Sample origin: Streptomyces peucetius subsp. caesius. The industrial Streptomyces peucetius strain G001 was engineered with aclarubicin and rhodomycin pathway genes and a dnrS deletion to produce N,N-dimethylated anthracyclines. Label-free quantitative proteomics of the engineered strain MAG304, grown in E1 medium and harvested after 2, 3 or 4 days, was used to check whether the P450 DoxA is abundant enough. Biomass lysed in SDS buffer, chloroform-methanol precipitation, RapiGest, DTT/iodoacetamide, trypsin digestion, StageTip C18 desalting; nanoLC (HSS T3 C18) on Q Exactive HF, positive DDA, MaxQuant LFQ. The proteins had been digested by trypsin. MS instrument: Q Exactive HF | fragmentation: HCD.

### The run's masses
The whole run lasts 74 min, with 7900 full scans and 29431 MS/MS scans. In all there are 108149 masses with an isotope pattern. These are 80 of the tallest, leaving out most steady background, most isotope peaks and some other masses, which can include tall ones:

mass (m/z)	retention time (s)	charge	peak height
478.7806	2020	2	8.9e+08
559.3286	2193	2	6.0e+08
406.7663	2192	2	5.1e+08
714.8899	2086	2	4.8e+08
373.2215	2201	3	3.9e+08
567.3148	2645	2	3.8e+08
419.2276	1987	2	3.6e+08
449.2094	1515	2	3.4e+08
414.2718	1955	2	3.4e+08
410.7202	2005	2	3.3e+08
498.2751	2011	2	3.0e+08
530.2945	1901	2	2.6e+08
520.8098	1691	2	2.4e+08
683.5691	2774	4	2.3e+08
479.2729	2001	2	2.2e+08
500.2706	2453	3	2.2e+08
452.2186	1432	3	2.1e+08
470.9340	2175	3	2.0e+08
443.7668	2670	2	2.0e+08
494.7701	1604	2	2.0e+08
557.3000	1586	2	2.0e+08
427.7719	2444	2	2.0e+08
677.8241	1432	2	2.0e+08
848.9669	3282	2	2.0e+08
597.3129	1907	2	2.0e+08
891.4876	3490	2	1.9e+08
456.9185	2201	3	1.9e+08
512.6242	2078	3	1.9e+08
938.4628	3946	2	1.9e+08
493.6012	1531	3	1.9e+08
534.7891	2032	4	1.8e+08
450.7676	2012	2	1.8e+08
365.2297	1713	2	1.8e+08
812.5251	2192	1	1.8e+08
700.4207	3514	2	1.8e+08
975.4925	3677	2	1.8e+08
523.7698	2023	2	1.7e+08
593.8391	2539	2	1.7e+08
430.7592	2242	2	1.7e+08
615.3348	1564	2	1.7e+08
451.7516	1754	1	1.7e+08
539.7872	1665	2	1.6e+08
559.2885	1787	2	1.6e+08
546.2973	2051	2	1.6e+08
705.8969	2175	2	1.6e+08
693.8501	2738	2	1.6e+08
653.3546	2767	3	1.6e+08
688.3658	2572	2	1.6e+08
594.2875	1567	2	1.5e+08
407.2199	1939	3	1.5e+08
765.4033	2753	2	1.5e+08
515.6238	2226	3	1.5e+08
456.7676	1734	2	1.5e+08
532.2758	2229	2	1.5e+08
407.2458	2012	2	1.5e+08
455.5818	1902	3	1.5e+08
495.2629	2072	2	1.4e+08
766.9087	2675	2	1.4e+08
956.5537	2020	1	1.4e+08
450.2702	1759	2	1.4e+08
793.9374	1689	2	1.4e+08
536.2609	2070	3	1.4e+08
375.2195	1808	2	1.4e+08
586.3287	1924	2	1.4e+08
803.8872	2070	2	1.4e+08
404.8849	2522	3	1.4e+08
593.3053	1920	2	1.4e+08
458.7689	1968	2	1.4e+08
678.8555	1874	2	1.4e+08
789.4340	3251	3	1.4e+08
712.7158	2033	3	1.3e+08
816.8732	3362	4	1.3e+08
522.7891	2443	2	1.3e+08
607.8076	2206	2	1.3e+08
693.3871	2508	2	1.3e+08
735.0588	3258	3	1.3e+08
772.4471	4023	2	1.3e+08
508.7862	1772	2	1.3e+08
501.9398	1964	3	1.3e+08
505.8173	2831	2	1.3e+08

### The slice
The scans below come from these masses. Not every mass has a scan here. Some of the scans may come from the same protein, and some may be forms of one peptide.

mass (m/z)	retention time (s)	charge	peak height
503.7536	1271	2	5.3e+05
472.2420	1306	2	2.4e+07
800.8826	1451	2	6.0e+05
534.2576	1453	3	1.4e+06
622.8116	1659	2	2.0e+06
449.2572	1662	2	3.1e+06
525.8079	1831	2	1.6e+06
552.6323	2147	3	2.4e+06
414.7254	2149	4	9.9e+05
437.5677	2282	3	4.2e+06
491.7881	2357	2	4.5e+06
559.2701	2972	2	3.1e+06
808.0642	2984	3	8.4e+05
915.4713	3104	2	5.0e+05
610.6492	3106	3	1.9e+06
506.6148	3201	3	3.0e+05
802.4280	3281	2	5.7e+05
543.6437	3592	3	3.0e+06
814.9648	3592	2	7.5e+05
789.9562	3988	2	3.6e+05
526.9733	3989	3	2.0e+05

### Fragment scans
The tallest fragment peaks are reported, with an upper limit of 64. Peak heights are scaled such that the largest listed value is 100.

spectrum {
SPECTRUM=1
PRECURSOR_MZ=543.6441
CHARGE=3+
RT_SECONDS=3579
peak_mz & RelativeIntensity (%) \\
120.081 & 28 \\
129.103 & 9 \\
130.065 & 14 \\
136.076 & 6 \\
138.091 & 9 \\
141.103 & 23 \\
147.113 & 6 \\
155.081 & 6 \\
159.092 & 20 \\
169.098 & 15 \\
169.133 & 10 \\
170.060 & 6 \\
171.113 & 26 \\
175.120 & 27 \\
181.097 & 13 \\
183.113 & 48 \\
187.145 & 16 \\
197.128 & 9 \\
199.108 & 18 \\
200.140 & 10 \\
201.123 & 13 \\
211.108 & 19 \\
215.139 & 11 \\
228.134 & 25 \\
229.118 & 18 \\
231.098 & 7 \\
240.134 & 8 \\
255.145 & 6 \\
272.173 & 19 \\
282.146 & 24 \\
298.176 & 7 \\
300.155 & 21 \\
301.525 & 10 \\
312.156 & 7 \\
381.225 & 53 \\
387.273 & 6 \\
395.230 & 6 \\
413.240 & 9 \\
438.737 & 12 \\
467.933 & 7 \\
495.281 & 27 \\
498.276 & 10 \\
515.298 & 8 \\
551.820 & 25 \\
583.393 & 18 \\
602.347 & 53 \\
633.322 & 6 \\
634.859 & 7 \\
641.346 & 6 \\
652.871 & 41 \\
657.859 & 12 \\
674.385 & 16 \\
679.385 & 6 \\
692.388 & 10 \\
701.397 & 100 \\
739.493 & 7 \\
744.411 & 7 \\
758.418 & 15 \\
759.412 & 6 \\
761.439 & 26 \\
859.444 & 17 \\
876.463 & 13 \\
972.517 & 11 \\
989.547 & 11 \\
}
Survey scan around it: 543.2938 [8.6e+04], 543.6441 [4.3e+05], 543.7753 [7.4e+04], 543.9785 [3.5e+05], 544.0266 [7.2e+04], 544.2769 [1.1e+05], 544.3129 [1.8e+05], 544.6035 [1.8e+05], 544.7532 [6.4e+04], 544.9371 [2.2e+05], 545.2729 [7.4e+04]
Peak identities: imm(F) at 120.081, int PT-CO at 171.113, y1 at 175.120, int PT-H2O at 181.097, int TI-CO at 187.145, int TI-H2O at 197.128, int PT at 199.108, a2 at 200.140, int ID-CO at 201.123, b2-NH3 at 211.108, int TI at 215.139, b2 at 228.134, int ID at 229.118, y2-NH3 at 255.145, y2 at 272.173, int PTT-H2O at 282.146, int PTT at 300.155, y6^2 at 381.225, int PTTI at 413.240, y7^2 at 438.737, y12^3 at 467.933, y8^2 at 495.281, y4-NH3 at 498.276, y4 at 515.298, y9^2 at 551.820, y10^2 at 602.347, y11^2 at 652.871, b12^2 at 679.385, y12-H2O^2 at 692.388, y12^2 at 701.397, y6-NH3 at 744.411, y13^2 at 758.418, y6 at 761.439, y7-NH3 at 859.444, y7 at 876.463, y8-NH3 at 972.517, y8 at 989.547
Proposed sequence: INPTTIIDFVSRPR - 99%

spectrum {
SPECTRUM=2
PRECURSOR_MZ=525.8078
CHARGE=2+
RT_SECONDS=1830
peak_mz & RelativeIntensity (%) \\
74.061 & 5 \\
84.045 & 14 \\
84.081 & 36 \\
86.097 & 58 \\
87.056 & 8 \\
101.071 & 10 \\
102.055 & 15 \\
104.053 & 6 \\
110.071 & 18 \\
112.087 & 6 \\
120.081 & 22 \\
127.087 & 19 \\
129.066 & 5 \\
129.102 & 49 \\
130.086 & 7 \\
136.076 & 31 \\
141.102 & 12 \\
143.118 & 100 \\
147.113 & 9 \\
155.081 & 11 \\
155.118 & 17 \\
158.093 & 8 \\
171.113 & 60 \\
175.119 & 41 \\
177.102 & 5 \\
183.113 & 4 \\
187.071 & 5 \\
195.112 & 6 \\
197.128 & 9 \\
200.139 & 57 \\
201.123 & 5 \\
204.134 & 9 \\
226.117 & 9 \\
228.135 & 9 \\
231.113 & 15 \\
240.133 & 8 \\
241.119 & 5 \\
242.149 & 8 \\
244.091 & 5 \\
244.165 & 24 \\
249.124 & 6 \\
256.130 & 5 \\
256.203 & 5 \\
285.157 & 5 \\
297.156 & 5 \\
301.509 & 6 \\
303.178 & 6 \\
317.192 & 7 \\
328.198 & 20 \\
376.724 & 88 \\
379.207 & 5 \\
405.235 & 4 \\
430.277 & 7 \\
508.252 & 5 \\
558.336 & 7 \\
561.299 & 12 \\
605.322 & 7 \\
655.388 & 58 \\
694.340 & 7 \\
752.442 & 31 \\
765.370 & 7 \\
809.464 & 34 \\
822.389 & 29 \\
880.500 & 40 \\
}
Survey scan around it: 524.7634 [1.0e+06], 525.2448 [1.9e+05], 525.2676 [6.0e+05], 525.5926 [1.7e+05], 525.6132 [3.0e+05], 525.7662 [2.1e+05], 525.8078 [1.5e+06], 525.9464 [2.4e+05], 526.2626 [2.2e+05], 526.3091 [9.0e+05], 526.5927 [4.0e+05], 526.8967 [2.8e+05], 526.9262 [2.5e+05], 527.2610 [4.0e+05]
Peak identities: imm(Q-NH3) at 84.045, imm(L/I) at 86.097, imm(Q) at 101.071, imm(R-NH3) at 112.087, int GP-CO at 127.087, int AG at 129.066, a2 at 143.118, int GP at 155.081, y1-NH3 at 158.093, b2 at 171.113, y1 at 175.119, int PP at 195.112, int PQ at 226.117, int VAG at 228.135, b3 at 242.149, y3 at 317.192, y6^2 at 328.198, y7^2 at 376.724, y8^2 at 405.235, y4 at 430.277, y5 at 558.336, y6 at 655.388, y7 at 752.442, y8 at 809.464, y9 at 880.500
Proposed sequence: AVAGPPQLAAR - 99%
Source protein: NAD(P)/FAD-dependent oxidoreductase (OGH68_31000, A0ABY6IEM5)

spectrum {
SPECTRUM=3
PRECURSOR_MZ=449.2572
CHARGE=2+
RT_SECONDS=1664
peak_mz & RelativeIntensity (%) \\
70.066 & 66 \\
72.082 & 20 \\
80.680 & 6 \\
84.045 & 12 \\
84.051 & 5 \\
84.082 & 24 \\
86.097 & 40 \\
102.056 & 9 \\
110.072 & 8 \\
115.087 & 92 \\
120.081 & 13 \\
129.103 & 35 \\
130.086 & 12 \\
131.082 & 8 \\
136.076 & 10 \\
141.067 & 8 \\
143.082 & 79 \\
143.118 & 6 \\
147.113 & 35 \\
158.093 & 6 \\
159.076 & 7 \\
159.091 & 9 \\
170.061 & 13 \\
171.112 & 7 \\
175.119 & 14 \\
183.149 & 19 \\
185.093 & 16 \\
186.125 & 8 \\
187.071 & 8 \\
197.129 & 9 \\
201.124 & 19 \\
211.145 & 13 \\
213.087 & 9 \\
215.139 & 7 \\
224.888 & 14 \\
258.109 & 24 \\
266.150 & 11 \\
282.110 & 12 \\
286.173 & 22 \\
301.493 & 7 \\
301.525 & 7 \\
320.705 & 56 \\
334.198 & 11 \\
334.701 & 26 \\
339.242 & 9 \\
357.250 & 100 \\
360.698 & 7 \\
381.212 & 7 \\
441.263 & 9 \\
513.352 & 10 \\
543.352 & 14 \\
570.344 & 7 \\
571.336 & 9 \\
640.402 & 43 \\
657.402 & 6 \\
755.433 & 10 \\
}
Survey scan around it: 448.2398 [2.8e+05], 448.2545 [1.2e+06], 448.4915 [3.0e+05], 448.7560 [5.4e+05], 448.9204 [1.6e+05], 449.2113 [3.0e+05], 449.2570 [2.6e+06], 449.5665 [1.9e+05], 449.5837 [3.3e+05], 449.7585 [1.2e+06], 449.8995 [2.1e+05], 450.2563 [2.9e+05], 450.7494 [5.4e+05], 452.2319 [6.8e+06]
Peak identities: imm(P) at 70.066, imm(V) at 72.082, imm(K-NH3) at 84.082, imm(L/I) at 86.097, a2 at 115.087, y1-H2O at 129.103, y1-NH3 at 130.086, b2 at 143.082, y1 at 147.113, int AD-CO at 159.076, int PL-CO at 183.149, int PS at 185.093, int AD at 187.071, int VP at 197.129, int PL at 211.145, int DP at 213.087, b3 at 258.109, y6^2 at 320.705, y3-H2O at 339.242, y3 at 357.250, int PSVP at 381.212, y5 at 543.352, y6 at 640.402, y7 at 755.433
Proposed sequence: AADPSVPLK - 99%
Source protein: FAD-dependent oxidoreductase (OGH68_09220, A0ABY6I7D4)

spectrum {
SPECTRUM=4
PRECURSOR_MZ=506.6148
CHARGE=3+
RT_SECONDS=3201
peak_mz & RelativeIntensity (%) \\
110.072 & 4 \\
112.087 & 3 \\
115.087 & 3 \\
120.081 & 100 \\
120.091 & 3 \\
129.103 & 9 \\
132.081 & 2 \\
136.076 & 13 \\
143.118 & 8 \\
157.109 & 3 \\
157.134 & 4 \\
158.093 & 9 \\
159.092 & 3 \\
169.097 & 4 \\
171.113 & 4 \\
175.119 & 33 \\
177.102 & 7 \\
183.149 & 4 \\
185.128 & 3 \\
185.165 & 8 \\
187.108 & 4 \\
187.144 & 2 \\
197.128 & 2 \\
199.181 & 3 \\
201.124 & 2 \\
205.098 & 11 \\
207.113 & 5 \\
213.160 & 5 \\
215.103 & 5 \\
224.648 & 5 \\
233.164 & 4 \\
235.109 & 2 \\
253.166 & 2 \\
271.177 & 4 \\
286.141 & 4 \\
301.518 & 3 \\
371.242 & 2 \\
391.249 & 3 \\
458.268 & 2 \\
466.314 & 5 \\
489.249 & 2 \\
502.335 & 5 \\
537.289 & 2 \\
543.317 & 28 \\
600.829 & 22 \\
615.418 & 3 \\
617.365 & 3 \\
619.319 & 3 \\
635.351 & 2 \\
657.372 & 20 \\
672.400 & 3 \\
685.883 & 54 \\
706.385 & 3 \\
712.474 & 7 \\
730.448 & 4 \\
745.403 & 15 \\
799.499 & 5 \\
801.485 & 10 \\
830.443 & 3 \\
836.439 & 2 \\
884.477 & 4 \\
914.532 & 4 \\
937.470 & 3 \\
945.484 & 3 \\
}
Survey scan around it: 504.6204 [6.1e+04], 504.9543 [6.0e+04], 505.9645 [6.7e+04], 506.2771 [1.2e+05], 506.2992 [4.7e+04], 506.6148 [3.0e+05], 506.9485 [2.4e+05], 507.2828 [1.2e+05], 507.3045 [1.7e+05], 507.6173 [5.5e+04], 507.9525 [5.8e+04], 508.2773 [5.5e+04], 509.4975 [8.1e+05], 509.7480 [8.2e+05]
Peak identities: imm(R-NH3) at 112.087, imm(F) at 120.081, int GL-CO at 143.118, y1-H2O at 157.109, int AI-CO at 157.134, y1-NH3 at 158.093, int PA at 169.097, int GL at 171.113, y1 at 175.119, a2 at 177.102, int AI at 185.128, b2 at 205.098, int GLD at 286.141, y10^2 at 543.317, y11^2 at 600.829, y12^2 at 657.372, y13^2 at 685.883, y7 at 745.403, y8-NH3 at 884.477
Proposed sequence: FGLDAIRPASMLAR - 90%
Source protein: NAD(P)/FAD-dependent oxidoreductase (OGH68_31000, A0ABY6IEM5)

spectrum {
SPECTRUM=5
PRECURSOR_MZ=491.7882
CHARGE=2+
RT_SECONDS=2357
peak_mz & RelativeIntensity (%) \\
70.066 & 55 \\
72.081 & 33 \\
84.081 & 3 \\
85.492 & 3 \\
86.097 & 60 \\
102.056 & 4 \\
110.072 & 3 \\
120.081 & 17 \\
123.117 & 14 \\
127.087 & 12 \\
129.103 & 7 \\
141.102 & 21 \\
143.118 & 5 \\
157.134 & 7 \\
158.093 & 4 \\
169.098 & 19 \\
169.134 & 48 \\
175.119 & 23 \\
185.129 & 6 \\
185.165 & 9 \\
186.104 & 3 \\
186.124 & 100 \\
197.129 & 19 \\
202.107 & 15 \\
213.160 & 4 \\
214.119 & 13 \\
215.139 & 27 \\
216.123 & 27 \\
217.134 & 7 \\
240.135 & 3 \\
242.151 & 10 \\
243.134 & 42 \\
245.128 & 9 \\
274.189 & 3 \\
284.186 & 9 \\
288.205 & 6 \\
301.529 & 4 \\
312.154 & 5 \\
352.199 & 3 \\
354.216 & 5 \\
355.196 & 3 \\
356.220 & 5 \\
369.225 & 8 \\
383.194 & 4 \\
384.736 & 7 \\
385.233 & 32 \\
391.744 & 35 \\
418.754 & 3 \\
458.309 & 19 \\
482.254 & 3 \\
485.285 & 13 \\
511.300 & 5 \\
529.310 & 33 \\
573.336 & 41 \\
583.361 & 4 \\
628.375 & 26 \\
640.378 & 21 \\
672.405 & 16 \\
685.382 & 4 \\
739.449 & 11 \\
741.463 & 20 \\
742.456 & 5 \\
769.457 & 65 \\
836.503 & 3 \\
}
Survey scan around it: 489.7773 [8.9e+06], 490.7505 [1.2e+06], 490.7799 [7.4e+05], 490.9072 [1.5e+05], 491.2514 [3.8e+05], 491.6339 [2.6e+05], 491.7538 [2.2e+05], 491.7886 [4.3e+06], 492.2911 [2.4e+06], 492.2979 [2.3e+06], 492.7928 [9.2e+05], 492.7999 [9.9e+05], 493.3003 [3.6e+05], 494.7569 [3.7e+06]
Peak identities: imm(P) at 70.066, imm(V) at 72.081, imm(L/I) at 86.097, y1-NH3 at 158.093, int VP-CO at 169.134, y1 at 175.119, int VL-CO at 185.165, a2 at 186.124, int VP at 197.129, int VL at 213.160, b2 at 214.119, y2 at 288.205, int PVD at 312.154, int PVDA at 383.194, y7^2 at 385.233, y4 at 458.309, y5 at 573.336, y6 at 672.405, y7 at 769.457
Proposed sequence: NVPVDAVLR - 99%
Looks chimeric with: FPVGTIPPR/2 at m/z 492.29, with b2 at 245.128, y3 at 369.225, y5 at 583.361, y6 at 640.378, y7 at 739.449, y8 at 836.503

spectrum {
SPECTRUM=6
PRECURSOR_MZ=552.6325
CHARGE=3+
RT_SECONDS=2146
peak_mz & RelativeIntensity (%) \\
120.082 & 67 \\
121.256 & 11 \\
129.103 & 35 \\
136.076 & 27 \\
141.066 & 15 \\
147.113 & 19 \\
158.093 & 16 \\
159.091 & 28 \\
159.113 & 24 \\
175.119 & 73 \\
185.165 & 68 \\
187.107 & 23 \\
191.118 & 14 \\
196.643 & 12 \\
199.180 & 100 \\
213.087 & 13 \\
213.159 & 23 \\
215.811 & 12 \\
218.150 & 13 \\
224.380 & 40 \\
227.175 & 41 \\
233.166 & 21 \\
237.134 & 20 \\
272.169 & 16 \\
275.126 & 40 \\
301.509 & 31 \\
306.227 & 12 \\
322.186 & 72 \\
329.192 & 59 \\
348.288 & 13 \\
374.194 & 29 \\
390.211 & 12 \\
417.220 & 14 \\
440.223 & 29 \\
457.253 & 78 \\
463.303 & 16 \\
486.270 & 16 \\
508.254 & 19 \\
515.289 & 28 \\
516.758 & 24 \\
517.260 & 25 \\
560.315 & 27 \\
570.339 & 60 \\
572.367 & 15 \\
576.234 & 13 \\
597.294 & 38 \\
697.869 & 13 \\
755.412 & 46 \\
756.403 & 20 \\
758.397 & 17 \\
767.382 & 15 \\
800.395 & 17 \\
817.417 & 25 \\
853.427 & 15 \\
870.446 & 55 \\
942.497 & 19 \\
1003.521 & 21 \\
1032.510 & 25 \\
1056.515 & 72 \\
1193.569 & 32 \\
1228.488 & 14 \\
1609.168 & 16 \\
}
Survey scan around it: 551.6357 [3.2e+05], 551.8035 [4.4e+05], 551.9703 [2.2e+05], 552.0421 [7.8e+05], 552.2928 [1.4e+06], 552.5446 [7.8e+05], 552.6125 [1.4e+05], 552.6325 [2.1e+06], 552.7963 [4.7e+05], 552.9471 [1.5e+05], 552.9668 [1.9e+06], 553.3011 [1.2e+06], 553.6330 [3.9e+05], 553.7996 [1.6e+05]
Peak identities: y1-NH3 at 158.093, imm(W) at 159.091, y1 at 175.119, int LV-CO at 185.165, a2 at 199.180, int LV at 213.159, b2 at 227.175, int VH at 237.134, y2 at 272.169, int HH at 275.126, y3 at 329.192, int VHH at 374.194, y4-NH3 at 440.223, y4 at 457.253, b4 at 463.303, b8^2 at 508.254, y5 at 570.339, int HHWD at 576.234, y10^2 at 597.294, y7 at 755.412, y8-NH3 at 853.427, y8 at 870.446, y9 at 1056.515, y10 at 1193.569
Proposed sequence: LLVHHWDNALQGPR - 99%
Source protein: FAD-dependent oxidoreductase (OGH68_09220, A0ABY6I7D4)

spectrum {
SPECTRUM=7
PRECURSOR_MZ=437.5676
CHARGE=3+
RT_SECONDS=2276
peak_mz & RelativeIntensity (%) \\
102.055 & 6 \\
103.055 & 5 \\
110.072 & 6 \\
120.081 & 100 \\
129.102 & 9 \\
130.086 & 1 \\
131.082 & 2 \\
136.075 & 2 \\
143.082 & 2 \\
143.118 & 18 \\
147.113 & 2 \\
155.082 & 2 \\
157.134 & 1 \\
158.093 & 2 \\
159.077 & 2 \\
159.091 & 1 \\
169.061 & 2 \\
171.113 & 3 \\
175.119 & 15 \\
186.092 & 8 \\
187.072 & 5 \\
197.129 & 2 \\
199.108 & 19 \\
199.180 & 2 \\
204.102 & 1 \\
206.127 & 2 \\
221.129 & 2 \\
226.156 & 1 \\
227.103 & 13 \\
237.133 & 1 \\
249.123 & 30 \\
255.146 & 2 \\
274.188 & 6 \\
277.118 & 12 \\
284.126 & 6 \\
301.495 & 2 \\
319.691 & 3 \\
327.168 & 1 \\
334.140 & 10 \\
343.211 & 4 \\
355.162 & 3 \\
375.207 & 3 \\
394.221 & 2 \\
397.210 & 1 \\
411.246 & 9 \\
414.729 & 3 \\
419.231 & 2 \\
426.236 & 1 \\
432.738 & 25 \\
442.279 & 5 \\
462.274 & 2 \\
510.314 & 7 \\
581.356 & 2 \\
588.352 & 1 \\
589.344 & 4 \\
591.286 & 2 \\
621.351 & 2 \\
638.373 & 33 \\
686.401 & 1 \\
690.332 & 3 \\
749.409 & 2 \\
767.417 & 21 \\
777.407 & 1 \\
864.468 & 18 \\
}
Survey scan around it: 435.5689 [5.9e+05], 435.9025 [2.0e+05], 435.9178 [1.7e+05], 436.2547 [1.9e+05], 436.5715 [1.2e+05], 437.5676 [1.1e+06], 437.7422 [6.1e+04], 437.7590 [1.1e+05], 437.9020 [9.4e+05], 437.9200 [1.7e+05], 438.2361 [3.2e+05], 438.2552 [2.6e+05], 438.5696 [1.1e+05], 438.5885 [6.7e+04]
Peak identities: imm(E) at 102.055, imm(H) at 110.072, imm(F) at 120.081, int GL-CO at 143.118, y1-NH3 at 158.093, int EG-CO at 159.077, int EG-H2O at 169.061, int GL at 171.113, y1 at 175.119, int EG at 187.072, int PE-CO at 199.108, y3^2 at 206.127, int PE at 227.103, int VH at 237.133, a2 at 249.123, y2 at 274.188, b2 at 277.118, int PEG at 284.126, y6^2 at 319.691, b3 at 334.140, int PEGA at 355.162, y7-H2O^2 at 375.207, y3-NH3 at 394.221, int EGLP at 397.210, y3 at 411.246, y8^2 at 432.738, y4 at 510.314, y5 at 581.356, int PEGAVH at 591.286, y6-NH3 at 621.351, y6 at 638.373, y7-H2O at 749.409, y7 at 767.417, y8 at 864.468
Proposed sequence: FEGLPEGAVHVR - 99%

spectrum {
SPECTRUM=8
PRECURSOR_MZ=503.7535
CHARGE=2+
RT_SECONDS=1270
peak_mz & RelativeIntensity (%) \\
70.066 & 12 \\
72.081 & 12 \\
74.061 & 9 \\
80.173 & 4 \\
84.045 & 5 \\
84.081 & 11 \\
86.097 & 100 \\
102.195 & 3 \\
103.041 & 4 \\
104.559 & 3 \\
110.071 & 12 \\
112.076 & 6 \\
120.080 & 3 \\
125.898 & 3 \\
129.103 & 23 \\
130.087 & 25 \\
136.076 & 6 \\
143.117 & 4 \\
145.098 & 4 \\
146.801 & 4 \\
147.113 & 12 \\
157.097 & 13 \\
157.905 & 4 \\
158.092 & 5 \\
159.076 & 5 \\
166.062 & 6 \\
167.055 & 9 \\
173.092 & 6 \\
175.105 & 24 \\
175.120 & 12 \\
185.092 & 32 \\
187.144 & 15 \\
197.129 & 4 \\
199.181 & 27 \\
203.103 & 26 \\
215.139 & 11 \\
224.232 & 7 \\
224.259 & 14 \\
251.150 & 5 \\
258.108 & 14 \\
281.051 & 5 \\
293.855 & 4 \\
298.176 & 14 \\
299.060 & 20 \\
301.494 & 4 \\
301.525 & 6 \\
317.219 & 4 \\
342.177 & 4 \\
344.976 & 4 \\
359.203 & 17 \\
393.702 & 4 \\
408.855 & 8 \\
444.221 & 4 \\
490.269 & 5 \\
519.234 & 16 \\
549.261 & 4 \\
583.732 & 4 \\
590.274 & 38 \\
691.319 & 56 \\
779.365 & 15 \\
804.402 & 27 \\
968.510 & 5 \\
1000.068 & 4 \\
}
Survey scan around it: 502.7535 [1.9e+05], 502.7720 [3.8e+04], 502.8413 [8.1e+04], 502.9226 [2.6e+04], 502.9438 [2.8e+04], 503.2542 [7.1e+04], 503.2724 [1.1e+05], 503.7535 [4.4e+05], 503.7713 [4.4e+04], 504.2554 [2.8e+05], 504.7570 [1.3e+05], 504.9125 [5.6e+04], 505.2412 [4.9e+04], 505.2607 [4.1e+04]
Peak identities: imm(P) at 70.066, a1 at 74.061, imm(L/I) at 86.097, int TA-CO at 145.098, y1-NH3 at 158.092, int TA at 173.092, a2 at 175.105, y1 at 175.120, b2-H2O at 185.092, int TL-CO at 187.144, int TL-H2O at 197.129, b2 at 203.103, int TL at 215.139, b3-H2O at 298.176, y3-NH3 at 342.177, y3 at 359.203, y7-H2O^2 at 393.702, y8-H2O^2 at 444.221, y4 at 519.234, y5 at 590.274, y6 at 691.319, y7 at 804.402
Proposed sequence: TTLTAC[+57.0215]PSR - 99%
Source protein: ABC transporter permease subunit (OGH68_25155, A0ABY6ILL1)

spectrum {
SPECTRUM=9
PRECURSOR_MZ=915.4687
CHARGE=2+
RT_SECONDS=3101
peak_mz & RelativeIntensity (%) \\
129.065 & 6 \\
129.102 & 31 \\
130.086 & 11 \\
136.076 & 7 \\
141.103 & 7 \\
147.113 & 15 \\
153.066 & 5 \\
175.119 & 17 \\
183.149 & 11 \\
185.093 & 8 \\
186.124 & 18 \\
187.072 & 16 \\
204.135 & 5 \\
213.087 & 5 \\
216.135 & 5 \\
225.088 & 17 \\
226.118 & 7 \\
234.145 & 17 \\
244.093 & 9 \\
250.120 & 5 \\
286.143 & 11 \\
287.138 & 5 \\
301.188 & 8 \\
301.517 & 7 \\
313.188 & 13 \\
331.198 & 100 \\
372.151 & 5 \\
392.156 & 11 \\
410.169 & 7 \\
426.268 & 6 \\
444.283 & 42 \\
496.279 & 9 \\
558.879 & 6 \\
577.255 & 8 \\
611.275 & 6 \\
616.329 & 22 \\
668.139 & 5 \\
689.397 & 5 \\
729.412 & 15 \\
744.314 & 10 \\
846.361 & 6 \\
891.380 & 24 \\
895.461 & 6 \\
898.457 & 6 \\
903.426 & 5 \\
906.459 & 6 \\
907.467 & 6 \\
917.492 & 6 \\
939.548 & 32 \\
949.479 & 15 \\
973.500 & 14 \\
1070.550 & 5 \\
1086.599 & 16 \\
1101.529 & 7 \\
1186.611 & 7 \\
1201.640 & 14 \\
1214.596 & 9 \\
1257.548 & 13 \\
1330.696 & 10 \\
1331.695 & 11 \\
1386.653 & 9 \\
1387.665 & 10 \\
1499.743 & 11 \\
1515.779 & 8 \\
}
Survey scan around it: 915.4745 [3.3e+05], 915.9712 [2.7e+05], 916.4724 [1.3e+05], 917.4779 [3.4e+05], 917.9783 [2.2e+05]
Peak identities: b2 at 129.065, y1-H2O at 129.102, y1-NH3 at 130.086, y1 at 147.113, int PS at 185.093, int GK at 186.124, int GE at 187.072, y2-H2O at 216.135, y2 at 234.145, int GEG at 244.093, y3-H2O at 313.188, y3 at 331.198, b5 at 372.151, y4-H2O at 426.268, y4 at 444.283, int PILGD at 496.279, b7-H2O at 611.275, y6 at 616.329, y7 at 729.412, b8 at 744.314, b9 at 891.380, parent-H2O^2 at 906.459, y9 at 939.548, y10 at 1086.599, b11 at 1101.529, a12 at 1186.611, y11 at 1201.640, b12 at 1214.596, y12 at 1330.696, y12 iso1 at 1331.695, b14 at 1386.653, b14 iso1 at 1387.665, b15 at 1499.743, y14 at 1515.779
Proposed sequence: GAGEGKEDFPILGDLPSK - 99%

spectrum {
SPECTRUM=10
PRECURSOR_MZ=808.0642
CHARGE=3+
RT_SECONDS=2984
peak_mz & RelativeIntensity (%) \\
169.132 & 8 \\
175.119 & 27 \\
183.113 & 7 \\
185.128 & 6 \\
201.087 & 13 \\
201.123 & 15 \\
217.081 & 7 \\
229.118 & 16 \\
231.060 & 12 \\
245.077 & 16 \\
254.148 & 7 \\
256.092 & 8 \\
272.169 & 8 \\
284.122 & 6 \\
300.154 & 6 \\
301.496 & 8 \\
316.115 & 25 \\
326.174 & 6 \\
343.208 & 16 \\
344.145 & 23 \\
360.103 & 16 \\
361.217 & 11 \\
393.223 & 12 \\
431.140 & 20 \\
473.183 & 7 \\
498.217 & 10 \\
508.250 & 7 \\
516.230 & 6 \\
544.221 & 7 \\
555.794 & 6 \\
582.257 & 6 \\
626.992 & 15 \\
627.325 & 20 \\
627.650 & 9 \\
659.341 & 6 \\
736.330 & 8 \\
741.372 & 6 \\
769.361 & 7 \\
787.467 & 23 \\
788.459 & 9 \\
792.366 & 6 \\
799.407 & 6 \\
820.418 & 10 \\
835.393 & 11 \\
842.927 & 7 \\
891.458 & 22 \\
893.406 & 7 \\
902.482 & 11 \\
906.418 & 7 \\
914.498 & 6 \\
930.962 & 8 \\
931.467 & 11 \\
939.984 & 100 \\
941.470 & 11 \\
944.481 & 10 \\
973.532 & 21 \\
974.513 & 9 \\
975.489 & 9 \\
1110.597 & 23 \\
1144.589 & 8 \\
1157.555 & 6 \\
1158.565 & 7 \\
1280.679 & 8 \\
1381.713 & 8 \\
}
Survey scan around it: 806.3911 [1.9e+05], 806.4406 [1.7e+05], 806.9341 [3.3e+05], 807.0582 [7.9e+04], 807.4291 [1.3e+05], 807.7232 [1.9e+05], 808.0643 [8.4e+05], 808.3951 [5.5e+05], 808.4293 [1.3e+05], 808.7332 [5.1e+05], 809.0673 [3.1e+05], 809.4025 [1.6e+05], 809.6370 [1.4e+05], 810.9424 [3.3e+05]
Peak identities: y1 at 175.119, int AL at 185.128, int EA at 201.087, a2 at 201.123, int SE at 217.081, b2 at 229.118, int DD at 231.060, int DE at 245.077, int DAL at 300.154, int DEA at 316.115, y3-H2O at 343.208, b3 at 344.145, int DDE at 360.103, y3 at 361.217, int DDEA at 431.140, b4 at 473.183, int PPSSE at 498.217, a5 at 516.230, b5 at 544.221, y10^2 at 555.794, y7 at 787.467, y15^2 at 799.407, y16^2 at 842.927, y17^2 at 891.458, y8 at 902.482, y18-H2O^2 at 930.962, y18-NH3^2 at 931.467, y18^2 at 939.984, y9 at 973.532, y19^2 at 975.489, y10 at 1110.597, y12 at 1280.679
Proposed sequence: LDDEAPPSSETGLHADALLESVR - 99%

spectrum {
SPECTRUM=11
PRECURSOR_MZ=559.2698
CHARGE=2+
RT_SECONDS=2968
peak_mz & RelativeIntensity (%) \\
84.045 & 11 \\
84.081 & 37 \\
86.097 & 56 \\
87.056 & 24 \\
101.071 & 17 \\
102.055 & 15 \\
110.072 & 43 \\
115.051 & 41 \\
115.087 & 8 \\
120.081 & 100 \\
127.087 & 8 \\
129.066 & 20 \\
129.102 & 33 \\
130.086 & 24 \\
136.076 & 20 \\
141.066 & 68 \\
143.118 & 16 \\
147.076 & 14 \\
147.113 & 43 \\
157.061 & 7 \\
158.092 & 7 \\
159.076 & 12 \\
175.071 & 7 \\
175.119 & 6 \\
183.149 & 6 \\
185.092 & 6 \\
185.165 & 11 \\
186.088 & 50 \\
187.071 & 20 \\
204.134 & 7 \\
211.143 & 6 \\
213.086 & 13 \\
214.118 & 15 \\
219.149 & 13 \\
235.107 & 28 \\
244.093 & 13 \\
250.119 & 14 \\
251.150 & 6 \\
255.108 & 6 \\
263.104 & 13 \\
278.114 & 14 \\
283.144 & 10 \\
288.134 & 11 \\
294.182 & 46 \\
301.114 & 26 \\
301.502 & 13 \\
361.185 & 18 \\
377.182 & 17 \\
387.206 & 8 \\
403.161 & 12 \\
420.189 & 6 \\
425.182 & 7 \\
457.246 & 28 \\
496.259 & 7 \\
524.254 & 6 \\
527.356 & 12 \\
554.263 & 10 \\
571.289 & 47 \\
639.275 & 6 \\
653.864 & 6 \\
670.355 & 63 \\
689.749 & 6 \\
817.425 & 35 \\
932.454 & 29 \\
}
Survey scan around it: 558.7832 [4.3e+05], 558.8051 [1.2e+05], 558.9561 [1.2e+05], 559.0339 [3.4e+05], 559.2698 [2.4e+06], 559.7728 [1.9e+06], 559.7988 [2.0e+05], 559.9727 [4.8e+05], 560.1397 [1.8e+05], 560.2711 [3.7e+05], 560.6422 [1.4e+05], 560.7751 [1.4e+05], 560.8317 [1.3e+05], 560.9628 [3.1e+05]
Peak identities: imm(K-NH3) at 84.081, a2 at 87.056, int GA-CO at 101.071, b2 at 115.051, imm(F) at 120.081, int GA at 129.066, y1-H2O at 129.102, y1-NH3 at 130.086, imm(Y) at 136.076, y1 at 147.113, a3 at 158.092, int AD-CO at 159.076, b3 at 186.088, int AD at 187.071, int VN at 214.118, int DF-CO at 235.107, int GAD at 244.093, int NY-CO at 250.119, int DF at 263.104, int NY at 278.114, y2 at 294.182, b4 at 301.114, int FVN at 361.185, int VNY at 377.182, int NYF at 425.182, y3 at 457.246, int FVNY at 524.254, y4-NH3 at 554.263, y4 at 571.289, y5 at 670.355, y6 at 817.425, y7 at 932.454
Proposed sequence: GGADFVNYFK - 99%

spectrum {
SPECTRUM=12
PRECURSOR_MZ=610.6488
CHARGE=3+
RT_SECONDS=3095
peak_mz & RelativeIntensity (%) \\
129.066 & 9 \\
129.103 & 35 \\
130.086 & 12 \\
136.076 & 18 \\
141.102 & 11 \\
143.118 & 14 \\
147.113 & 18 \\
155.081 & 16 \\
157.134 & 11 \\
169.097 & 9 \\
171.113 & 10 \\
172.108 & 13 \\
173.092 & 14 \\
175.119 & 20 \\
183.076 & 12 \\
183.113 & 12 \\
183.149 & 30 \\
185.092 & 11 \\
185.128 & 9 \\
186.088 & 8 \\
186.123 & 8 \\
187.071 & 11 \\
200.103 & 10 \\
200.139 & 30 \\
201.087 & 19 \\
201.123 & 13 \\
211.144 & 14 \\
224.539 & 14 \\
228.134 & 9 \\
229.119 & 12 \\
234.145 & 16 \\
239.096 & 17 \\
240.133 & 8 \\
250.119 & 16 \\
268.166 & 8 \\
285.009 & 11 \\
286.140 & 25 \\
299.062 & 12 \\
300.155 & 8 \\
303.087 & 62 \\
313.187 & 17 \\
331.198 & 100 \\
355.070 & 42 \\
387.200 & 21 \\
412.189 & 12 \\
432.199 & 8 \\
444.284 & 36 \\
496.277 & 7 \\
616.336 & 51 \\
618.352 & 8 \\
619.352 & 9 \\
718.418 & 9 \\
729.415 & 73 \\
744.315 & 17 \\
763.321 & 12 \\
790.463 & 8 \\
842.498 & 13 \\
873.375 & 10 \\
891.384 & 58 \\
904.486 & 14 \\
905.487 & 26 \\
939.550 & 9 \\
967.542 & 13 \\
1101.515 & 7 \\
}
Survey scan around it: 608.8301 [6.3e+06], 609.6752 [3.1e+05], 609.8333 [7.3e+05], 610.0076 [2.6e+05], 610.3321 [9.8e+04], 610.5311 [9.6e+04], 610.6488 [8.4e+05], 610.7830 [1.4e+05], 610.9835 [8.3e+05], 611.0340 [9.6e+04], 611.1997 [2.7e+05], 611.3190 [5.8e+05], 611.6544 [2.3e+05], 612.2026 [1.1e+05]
The same neutral mass as scan 9, in a different charge state and at about the same time. Shared peaks include scan 9's b11, y1, y2, y3, y4, y6, y7 and y9.
Peak identities: b2 at 129.066, y1-H2O at 129.103, y1-NH3 at 130.086, y1 at 147.113, b3 at 186.088, y2 at 234.145, int LGD at 286.140, y6-NH3^2 at 300.155, y3-H2O at 313.187, y3 at 331.198, y4 at 444.284, int PILGD at 496.277, y6 at 616.336, y7 at 729.415, b8 at 744.315, y8 at 842.498, b9-H2O at 873.375, b9 at 891.384, y9 at 939.550, b11 at 1101.515
Proposed sequence: GAGEGKEDFPILGDLPSK - 99%

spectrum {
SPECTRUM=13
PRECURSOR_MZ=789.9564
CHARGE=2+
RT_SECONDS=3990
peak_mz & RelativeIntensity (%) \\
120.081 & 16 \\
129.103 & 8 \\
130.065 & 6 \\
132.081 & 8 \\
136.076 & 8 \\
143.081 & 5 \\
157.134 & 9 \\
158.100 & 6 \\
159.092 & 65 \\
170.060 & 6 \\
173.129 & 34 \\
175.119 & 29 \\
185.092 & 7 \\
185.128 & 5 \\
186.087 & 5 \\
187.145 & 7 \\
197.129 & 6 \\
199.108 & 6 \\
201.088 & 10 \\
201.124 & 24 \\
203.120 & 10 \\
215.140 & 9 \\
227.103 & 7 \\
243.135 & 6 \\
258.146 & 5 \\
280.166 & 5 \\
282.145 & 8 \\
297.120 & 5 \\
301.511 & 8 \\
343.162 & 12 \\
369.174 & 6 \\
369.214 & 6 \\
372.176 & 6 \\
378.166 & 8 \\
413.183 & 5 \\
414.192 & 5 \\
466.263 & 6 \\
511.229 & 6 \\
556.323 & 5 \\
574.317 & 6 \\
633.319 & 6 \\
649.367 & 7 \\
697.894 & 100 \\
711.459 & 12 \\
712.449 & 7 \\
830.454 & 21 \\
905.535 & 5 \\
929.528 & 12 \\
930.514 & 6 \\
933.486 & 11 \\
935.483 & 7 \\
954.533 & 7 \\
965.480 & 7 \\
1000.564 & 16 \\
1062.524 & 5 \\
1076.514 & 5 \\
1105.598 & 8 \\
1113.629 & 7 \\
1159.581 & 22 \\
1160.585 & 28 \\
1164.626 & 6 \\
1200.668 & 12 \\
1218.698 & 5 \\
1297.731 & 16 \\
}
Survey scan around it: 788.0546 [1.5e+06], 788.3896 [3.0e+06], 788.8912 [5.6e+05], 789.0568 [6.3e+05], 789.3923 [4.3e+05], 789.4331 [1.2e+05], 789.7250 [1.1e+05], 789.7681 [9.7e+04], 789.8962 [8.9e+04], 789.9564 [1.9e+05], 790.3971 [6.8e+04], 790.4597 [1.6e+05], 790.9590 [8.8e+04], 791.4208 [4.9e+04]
Peak identities: a2 at 157.134, imm(W) at 159.092, int SL-CO at 173.129, y1 at 175.119, int PS at 185.092, b2 at 185.128, int SL at 201.124, int PPS at 282.145, int PSLA at 369.214, b5 at 466.263, y12^2 at 649.367, y13^2 at 697.894, y7 at 830.454, y8 at 929.528, y9 at 1000.564, y10 at 1113.629, y11 at 1200.668, y12 at 1297.731
Proposed sequence: ALPPSLAVGAWLLDR - 99%

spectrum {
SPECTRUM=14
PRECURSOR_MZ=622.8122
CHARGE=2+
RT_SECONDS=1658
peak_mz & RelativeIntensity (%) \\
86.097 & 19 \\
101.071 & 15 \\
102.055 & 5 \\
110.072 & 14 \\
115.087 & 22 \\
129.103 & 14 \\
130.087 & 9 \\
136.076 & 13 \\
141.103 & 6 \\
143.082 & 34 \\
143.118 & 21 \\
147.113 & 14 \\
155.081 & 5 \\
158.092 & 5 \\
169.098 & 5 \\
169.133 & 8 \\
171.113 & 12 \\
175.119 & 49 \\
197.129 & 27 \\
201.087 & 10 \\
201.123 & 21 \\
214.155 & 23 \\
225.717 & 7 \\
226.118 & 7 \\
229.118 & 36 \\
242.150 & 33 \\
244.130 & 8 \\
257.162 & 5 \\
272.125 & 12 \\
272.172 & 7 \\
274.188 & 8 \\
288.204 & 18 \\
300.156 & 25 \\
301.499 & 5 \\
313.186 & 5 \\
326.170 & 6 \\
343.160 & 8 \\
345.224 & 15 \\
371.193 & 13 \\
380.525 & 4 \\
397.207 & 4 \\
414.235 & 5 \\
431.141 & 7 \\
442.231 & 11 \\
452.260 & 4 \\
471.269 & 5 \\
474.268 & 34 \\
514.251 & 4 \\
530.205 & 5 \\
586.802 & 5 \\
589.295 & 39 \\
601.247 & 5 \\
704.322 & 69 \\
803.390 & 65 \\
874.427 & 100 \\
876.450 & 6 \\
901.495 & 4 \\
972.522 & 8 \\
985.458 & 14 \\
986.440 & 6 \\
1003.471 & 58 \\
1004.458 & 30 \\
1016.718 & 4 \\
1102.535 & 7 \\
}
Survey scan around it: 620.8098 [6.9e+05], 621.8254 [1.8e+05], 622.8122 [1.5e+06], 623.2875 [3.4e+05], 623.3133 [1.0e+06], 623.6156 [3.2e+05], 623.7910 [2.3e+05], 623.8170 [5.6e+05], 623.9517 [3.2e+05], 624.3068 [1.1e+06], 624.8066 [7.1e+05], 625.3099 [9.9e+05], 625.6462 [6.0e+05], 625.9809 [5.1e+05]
Peak identities: imm(E) at 102.055, a2 at 115.087, b2 at 143.082, int AV-CO at 143.118, y1-NH3 at 158.092, int AV at 171.113, y1 at 175.119, int EA at 201.087, int VE-CO at 201.123, a3 at 214.155, int VE at 229.118, b3 at 242.150, y2-NH3 at 257.162, y2 at 274.188, int AVE at 300.156, y3 at 345.224, b4 at 371.193, a5 at 414.235, int DDEA at 431.141, b5 at 442.231, y4 at 474.268, y5 at 589.295, y6 at 704.322, y7 at 803.390, y8 at 874.427, y9-H2O at 985.458, y9-NH3 at 986.440, y9 at 1003.471, y10 at 1102.535
Proposed sequence: AAVEAVDDEAVR - 99%
Source protein: CDP-alcohol phosphatidyltransferase family protein (OGH68_32800, A0ABY6IM37)

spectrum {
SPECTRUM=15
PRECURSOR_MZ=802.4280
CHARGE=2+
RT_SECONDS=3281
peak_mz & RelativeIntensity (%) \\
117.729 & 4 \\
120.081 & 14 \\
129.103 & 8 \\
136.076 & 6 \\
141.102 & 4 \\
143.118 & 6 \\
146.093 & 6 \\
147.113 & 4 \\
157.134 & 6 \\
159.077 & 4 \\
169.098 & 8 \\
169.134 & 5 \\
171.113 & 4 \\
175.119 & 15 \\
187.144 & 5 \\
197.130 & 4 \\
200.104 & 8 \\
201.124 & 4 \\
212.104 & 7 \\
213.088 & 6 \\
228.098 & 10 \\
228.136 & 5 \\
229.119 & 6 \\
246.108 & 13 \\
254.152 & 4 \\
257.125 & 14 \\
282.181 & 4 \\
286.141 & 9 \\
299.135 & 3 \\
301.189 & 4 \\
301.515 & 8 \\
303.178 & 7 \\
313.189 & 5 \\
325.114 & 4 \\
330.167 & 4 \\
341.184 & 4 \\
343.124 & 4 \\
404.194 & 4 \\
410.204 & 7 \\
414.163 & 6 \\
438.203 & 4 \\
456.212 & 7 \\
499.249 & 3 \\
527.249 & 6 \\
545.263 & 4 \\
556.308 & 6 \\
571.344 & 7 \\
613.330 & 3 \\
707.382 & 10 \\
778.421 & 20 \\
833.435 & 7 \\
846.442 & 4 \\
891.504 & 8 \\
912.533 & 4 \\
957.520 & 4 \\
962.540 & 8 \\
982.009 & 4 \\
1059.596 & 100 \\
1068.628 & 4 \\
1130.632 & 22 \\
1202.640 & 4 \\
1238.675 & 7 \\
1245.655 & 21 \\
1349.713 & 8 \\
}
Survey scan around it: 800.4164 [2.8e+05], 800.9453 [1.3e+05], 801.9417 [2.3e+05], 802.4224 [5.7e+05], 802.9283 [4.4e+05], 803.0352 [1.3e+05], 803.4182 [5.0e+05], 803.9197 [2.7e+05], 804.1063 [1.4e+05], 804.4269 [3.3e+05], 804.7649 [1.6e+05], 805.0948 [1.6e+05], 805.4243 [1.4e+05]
Peak identities: imm(F) at 120.081, int AP-CO at 141.102, int AV-CO at 143.118, int GT at 159.077, int AP at 169.098, int AV at 171.113, y1 at 175.119, int LD-CO at 201.124, b3-H2O at 228.098, int VAG at 228.136, int LD at 229.119, b3 at 246.108, int PAI at 282.181, y3 at 303.178, int TLD at 330.167, b4-H2O at 341.184, b5-H2O at 456.212, b6-H2O at 527.249, y7 at 707.382, y8 at 778.421, y9 at 891.504, y10 at 962.540, y11 at 1059.596, y12 at 1130.632, y13 at 1245.655
Proposed sequence: SGTLDAPAIASFAVAGR - 99%

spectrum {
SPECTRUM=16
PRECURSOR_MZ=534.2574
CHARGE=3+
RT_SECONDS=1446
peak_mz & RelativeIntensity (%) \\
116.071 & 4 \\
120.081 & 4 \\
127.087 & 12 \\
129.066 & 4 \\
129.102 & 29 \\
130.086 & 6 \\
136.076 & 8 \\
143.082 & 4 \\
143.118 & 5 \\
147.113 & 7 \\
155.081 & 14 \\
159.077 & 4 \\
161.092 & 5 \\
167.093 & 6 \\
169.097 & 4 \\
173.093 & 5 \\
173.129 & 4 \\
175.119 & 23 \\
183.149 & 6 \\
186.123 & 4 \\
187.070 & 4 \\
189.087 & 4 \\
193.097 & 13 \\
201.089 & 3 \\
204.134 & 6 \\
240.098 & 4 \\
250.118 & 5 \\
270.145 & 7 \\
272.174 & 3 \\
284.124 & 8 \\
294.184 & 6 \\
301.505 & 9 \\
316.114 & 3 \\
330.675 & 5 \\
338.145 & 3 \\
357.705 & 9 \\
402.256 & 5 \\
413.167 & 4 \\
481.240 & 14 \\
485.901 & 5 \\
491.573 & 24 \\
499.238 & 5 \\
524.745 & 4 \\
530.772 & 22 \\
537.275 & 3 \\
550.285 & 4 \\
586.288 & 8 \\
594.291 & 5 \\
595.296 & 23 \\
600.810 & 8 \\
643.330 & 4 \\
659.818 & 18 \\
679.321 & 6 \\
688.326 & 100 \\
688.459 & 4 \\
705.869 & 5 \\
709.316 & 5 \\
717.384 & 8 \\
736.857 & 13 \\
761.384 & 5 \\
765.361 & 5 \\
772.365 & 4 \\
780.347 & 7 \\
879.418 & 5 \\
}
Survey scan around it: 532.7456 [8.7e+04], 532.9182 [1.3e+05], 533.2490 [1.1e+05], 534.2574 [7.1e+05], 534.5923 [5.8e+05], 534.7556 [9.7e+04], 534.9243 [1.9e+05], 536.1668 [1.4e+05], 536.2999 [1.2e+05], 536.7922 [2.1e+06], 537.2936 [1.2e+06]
Peak identities: int GP-CO at 127.087, b2 at 129.066, int GP at 155.081, int GE-CO at 159.077, int TA at 173.093, y1 at 175.119, int GE at 187.070, int AE at 201.089, int PGE at 284.124, int GEE at 316.114, y5^2 at 330.675, y3 at 402.256, int PGEE at 413.167, y8^2 at 481.240, y13^3 at 491.573, y9^2 at 530.772, y10-H2O^2 at 586.288, y10^2 at 595.296, y11^2 at 659.818, y12-H2O^2 at 679.321, y12^2 at 688.326, y13^2 at 736.857, y14^2 at 765.361, y6-NH3 at 772.365
Proposed sequence: AGPGEEVTAEEEARR - 99%

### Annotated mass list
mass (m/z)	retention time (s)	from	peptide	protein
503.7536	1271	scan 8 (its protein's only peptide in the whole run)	TTLTAC[+57.0215]PSR	ABC transporter permease subunit (A0ABY6ILL1) (rests on one peptide)
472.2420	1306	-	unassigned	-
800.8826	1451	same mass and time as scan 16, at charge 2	AGPGEEVTAEEEARR	-
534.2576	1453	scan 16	AGPGEEVTAEEEARR	-
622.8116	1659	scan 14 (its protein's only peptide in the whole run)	AAVEAVDDEAVR	CDP-alcohol phosphatidyltransferase family protein (A0ABY6IM37) (rests on one peptide)
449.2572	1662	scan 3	AADPSVPLK	FAD-dependent oxidoreductase (A0ABY6I7D4)
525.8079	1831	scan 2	AVAGPPQLAAR	NAD(P)/FAD-dependent oxidoreductase (A0ABY6IEM5)
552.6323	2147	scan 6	LLVHHWDNALQGPR	FAD-dependent oxidoreductase (A0ABY6I7D4)
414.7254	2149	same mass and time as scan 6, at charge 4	LLVHHWDNALQGPR	FAD-dependent oxidoreductase (A0ABY6I7D4)
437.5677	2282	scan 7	FEGLPEGAVHVR	-
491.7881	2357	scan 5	NVPVDAVLR	-
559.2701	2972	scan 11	GGADFVNYFK	-
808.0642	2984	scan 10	LDDEAPPSSETGLHADALLESVR	-
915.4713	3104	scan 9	GAGEGKEDFPILGDLPSK	-
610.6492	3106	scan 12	GAGEGKEDFPILGDLPSK	-
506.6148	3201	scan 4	FGLDAIRPASMLAR	NAD(P)/FAD-dependent oxidoreductase (A0ABY6IEM5)
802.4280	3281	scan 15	SGTLDAPAIASFAVAGR	-
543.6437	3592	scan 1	INPTTIIDFVSRPR	-
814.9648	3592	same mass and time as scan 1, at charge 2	INPTTIIDFVSRPR	-
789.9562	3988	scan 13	ALPPSLAVGAWLLDR	-
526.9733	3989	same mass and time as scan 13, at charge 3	ALPPSLAVGAWLLDR	-

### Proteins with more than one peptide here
- Scans 2 and 4: 2 peptides of NAD(P)/FAD-dependent oxidoreductase (OGH68_31000, A0ABY6IEM5). These scans cover residues 157-170 and 392-402 of its 471 residues.
- Scans 3 and 6: 2 peptides of FAD-dependent oxidoreductase (OGH68_09220, A0ABY6I7D4). These scans cover residues 290-303 and 397-405 of its 411 residues.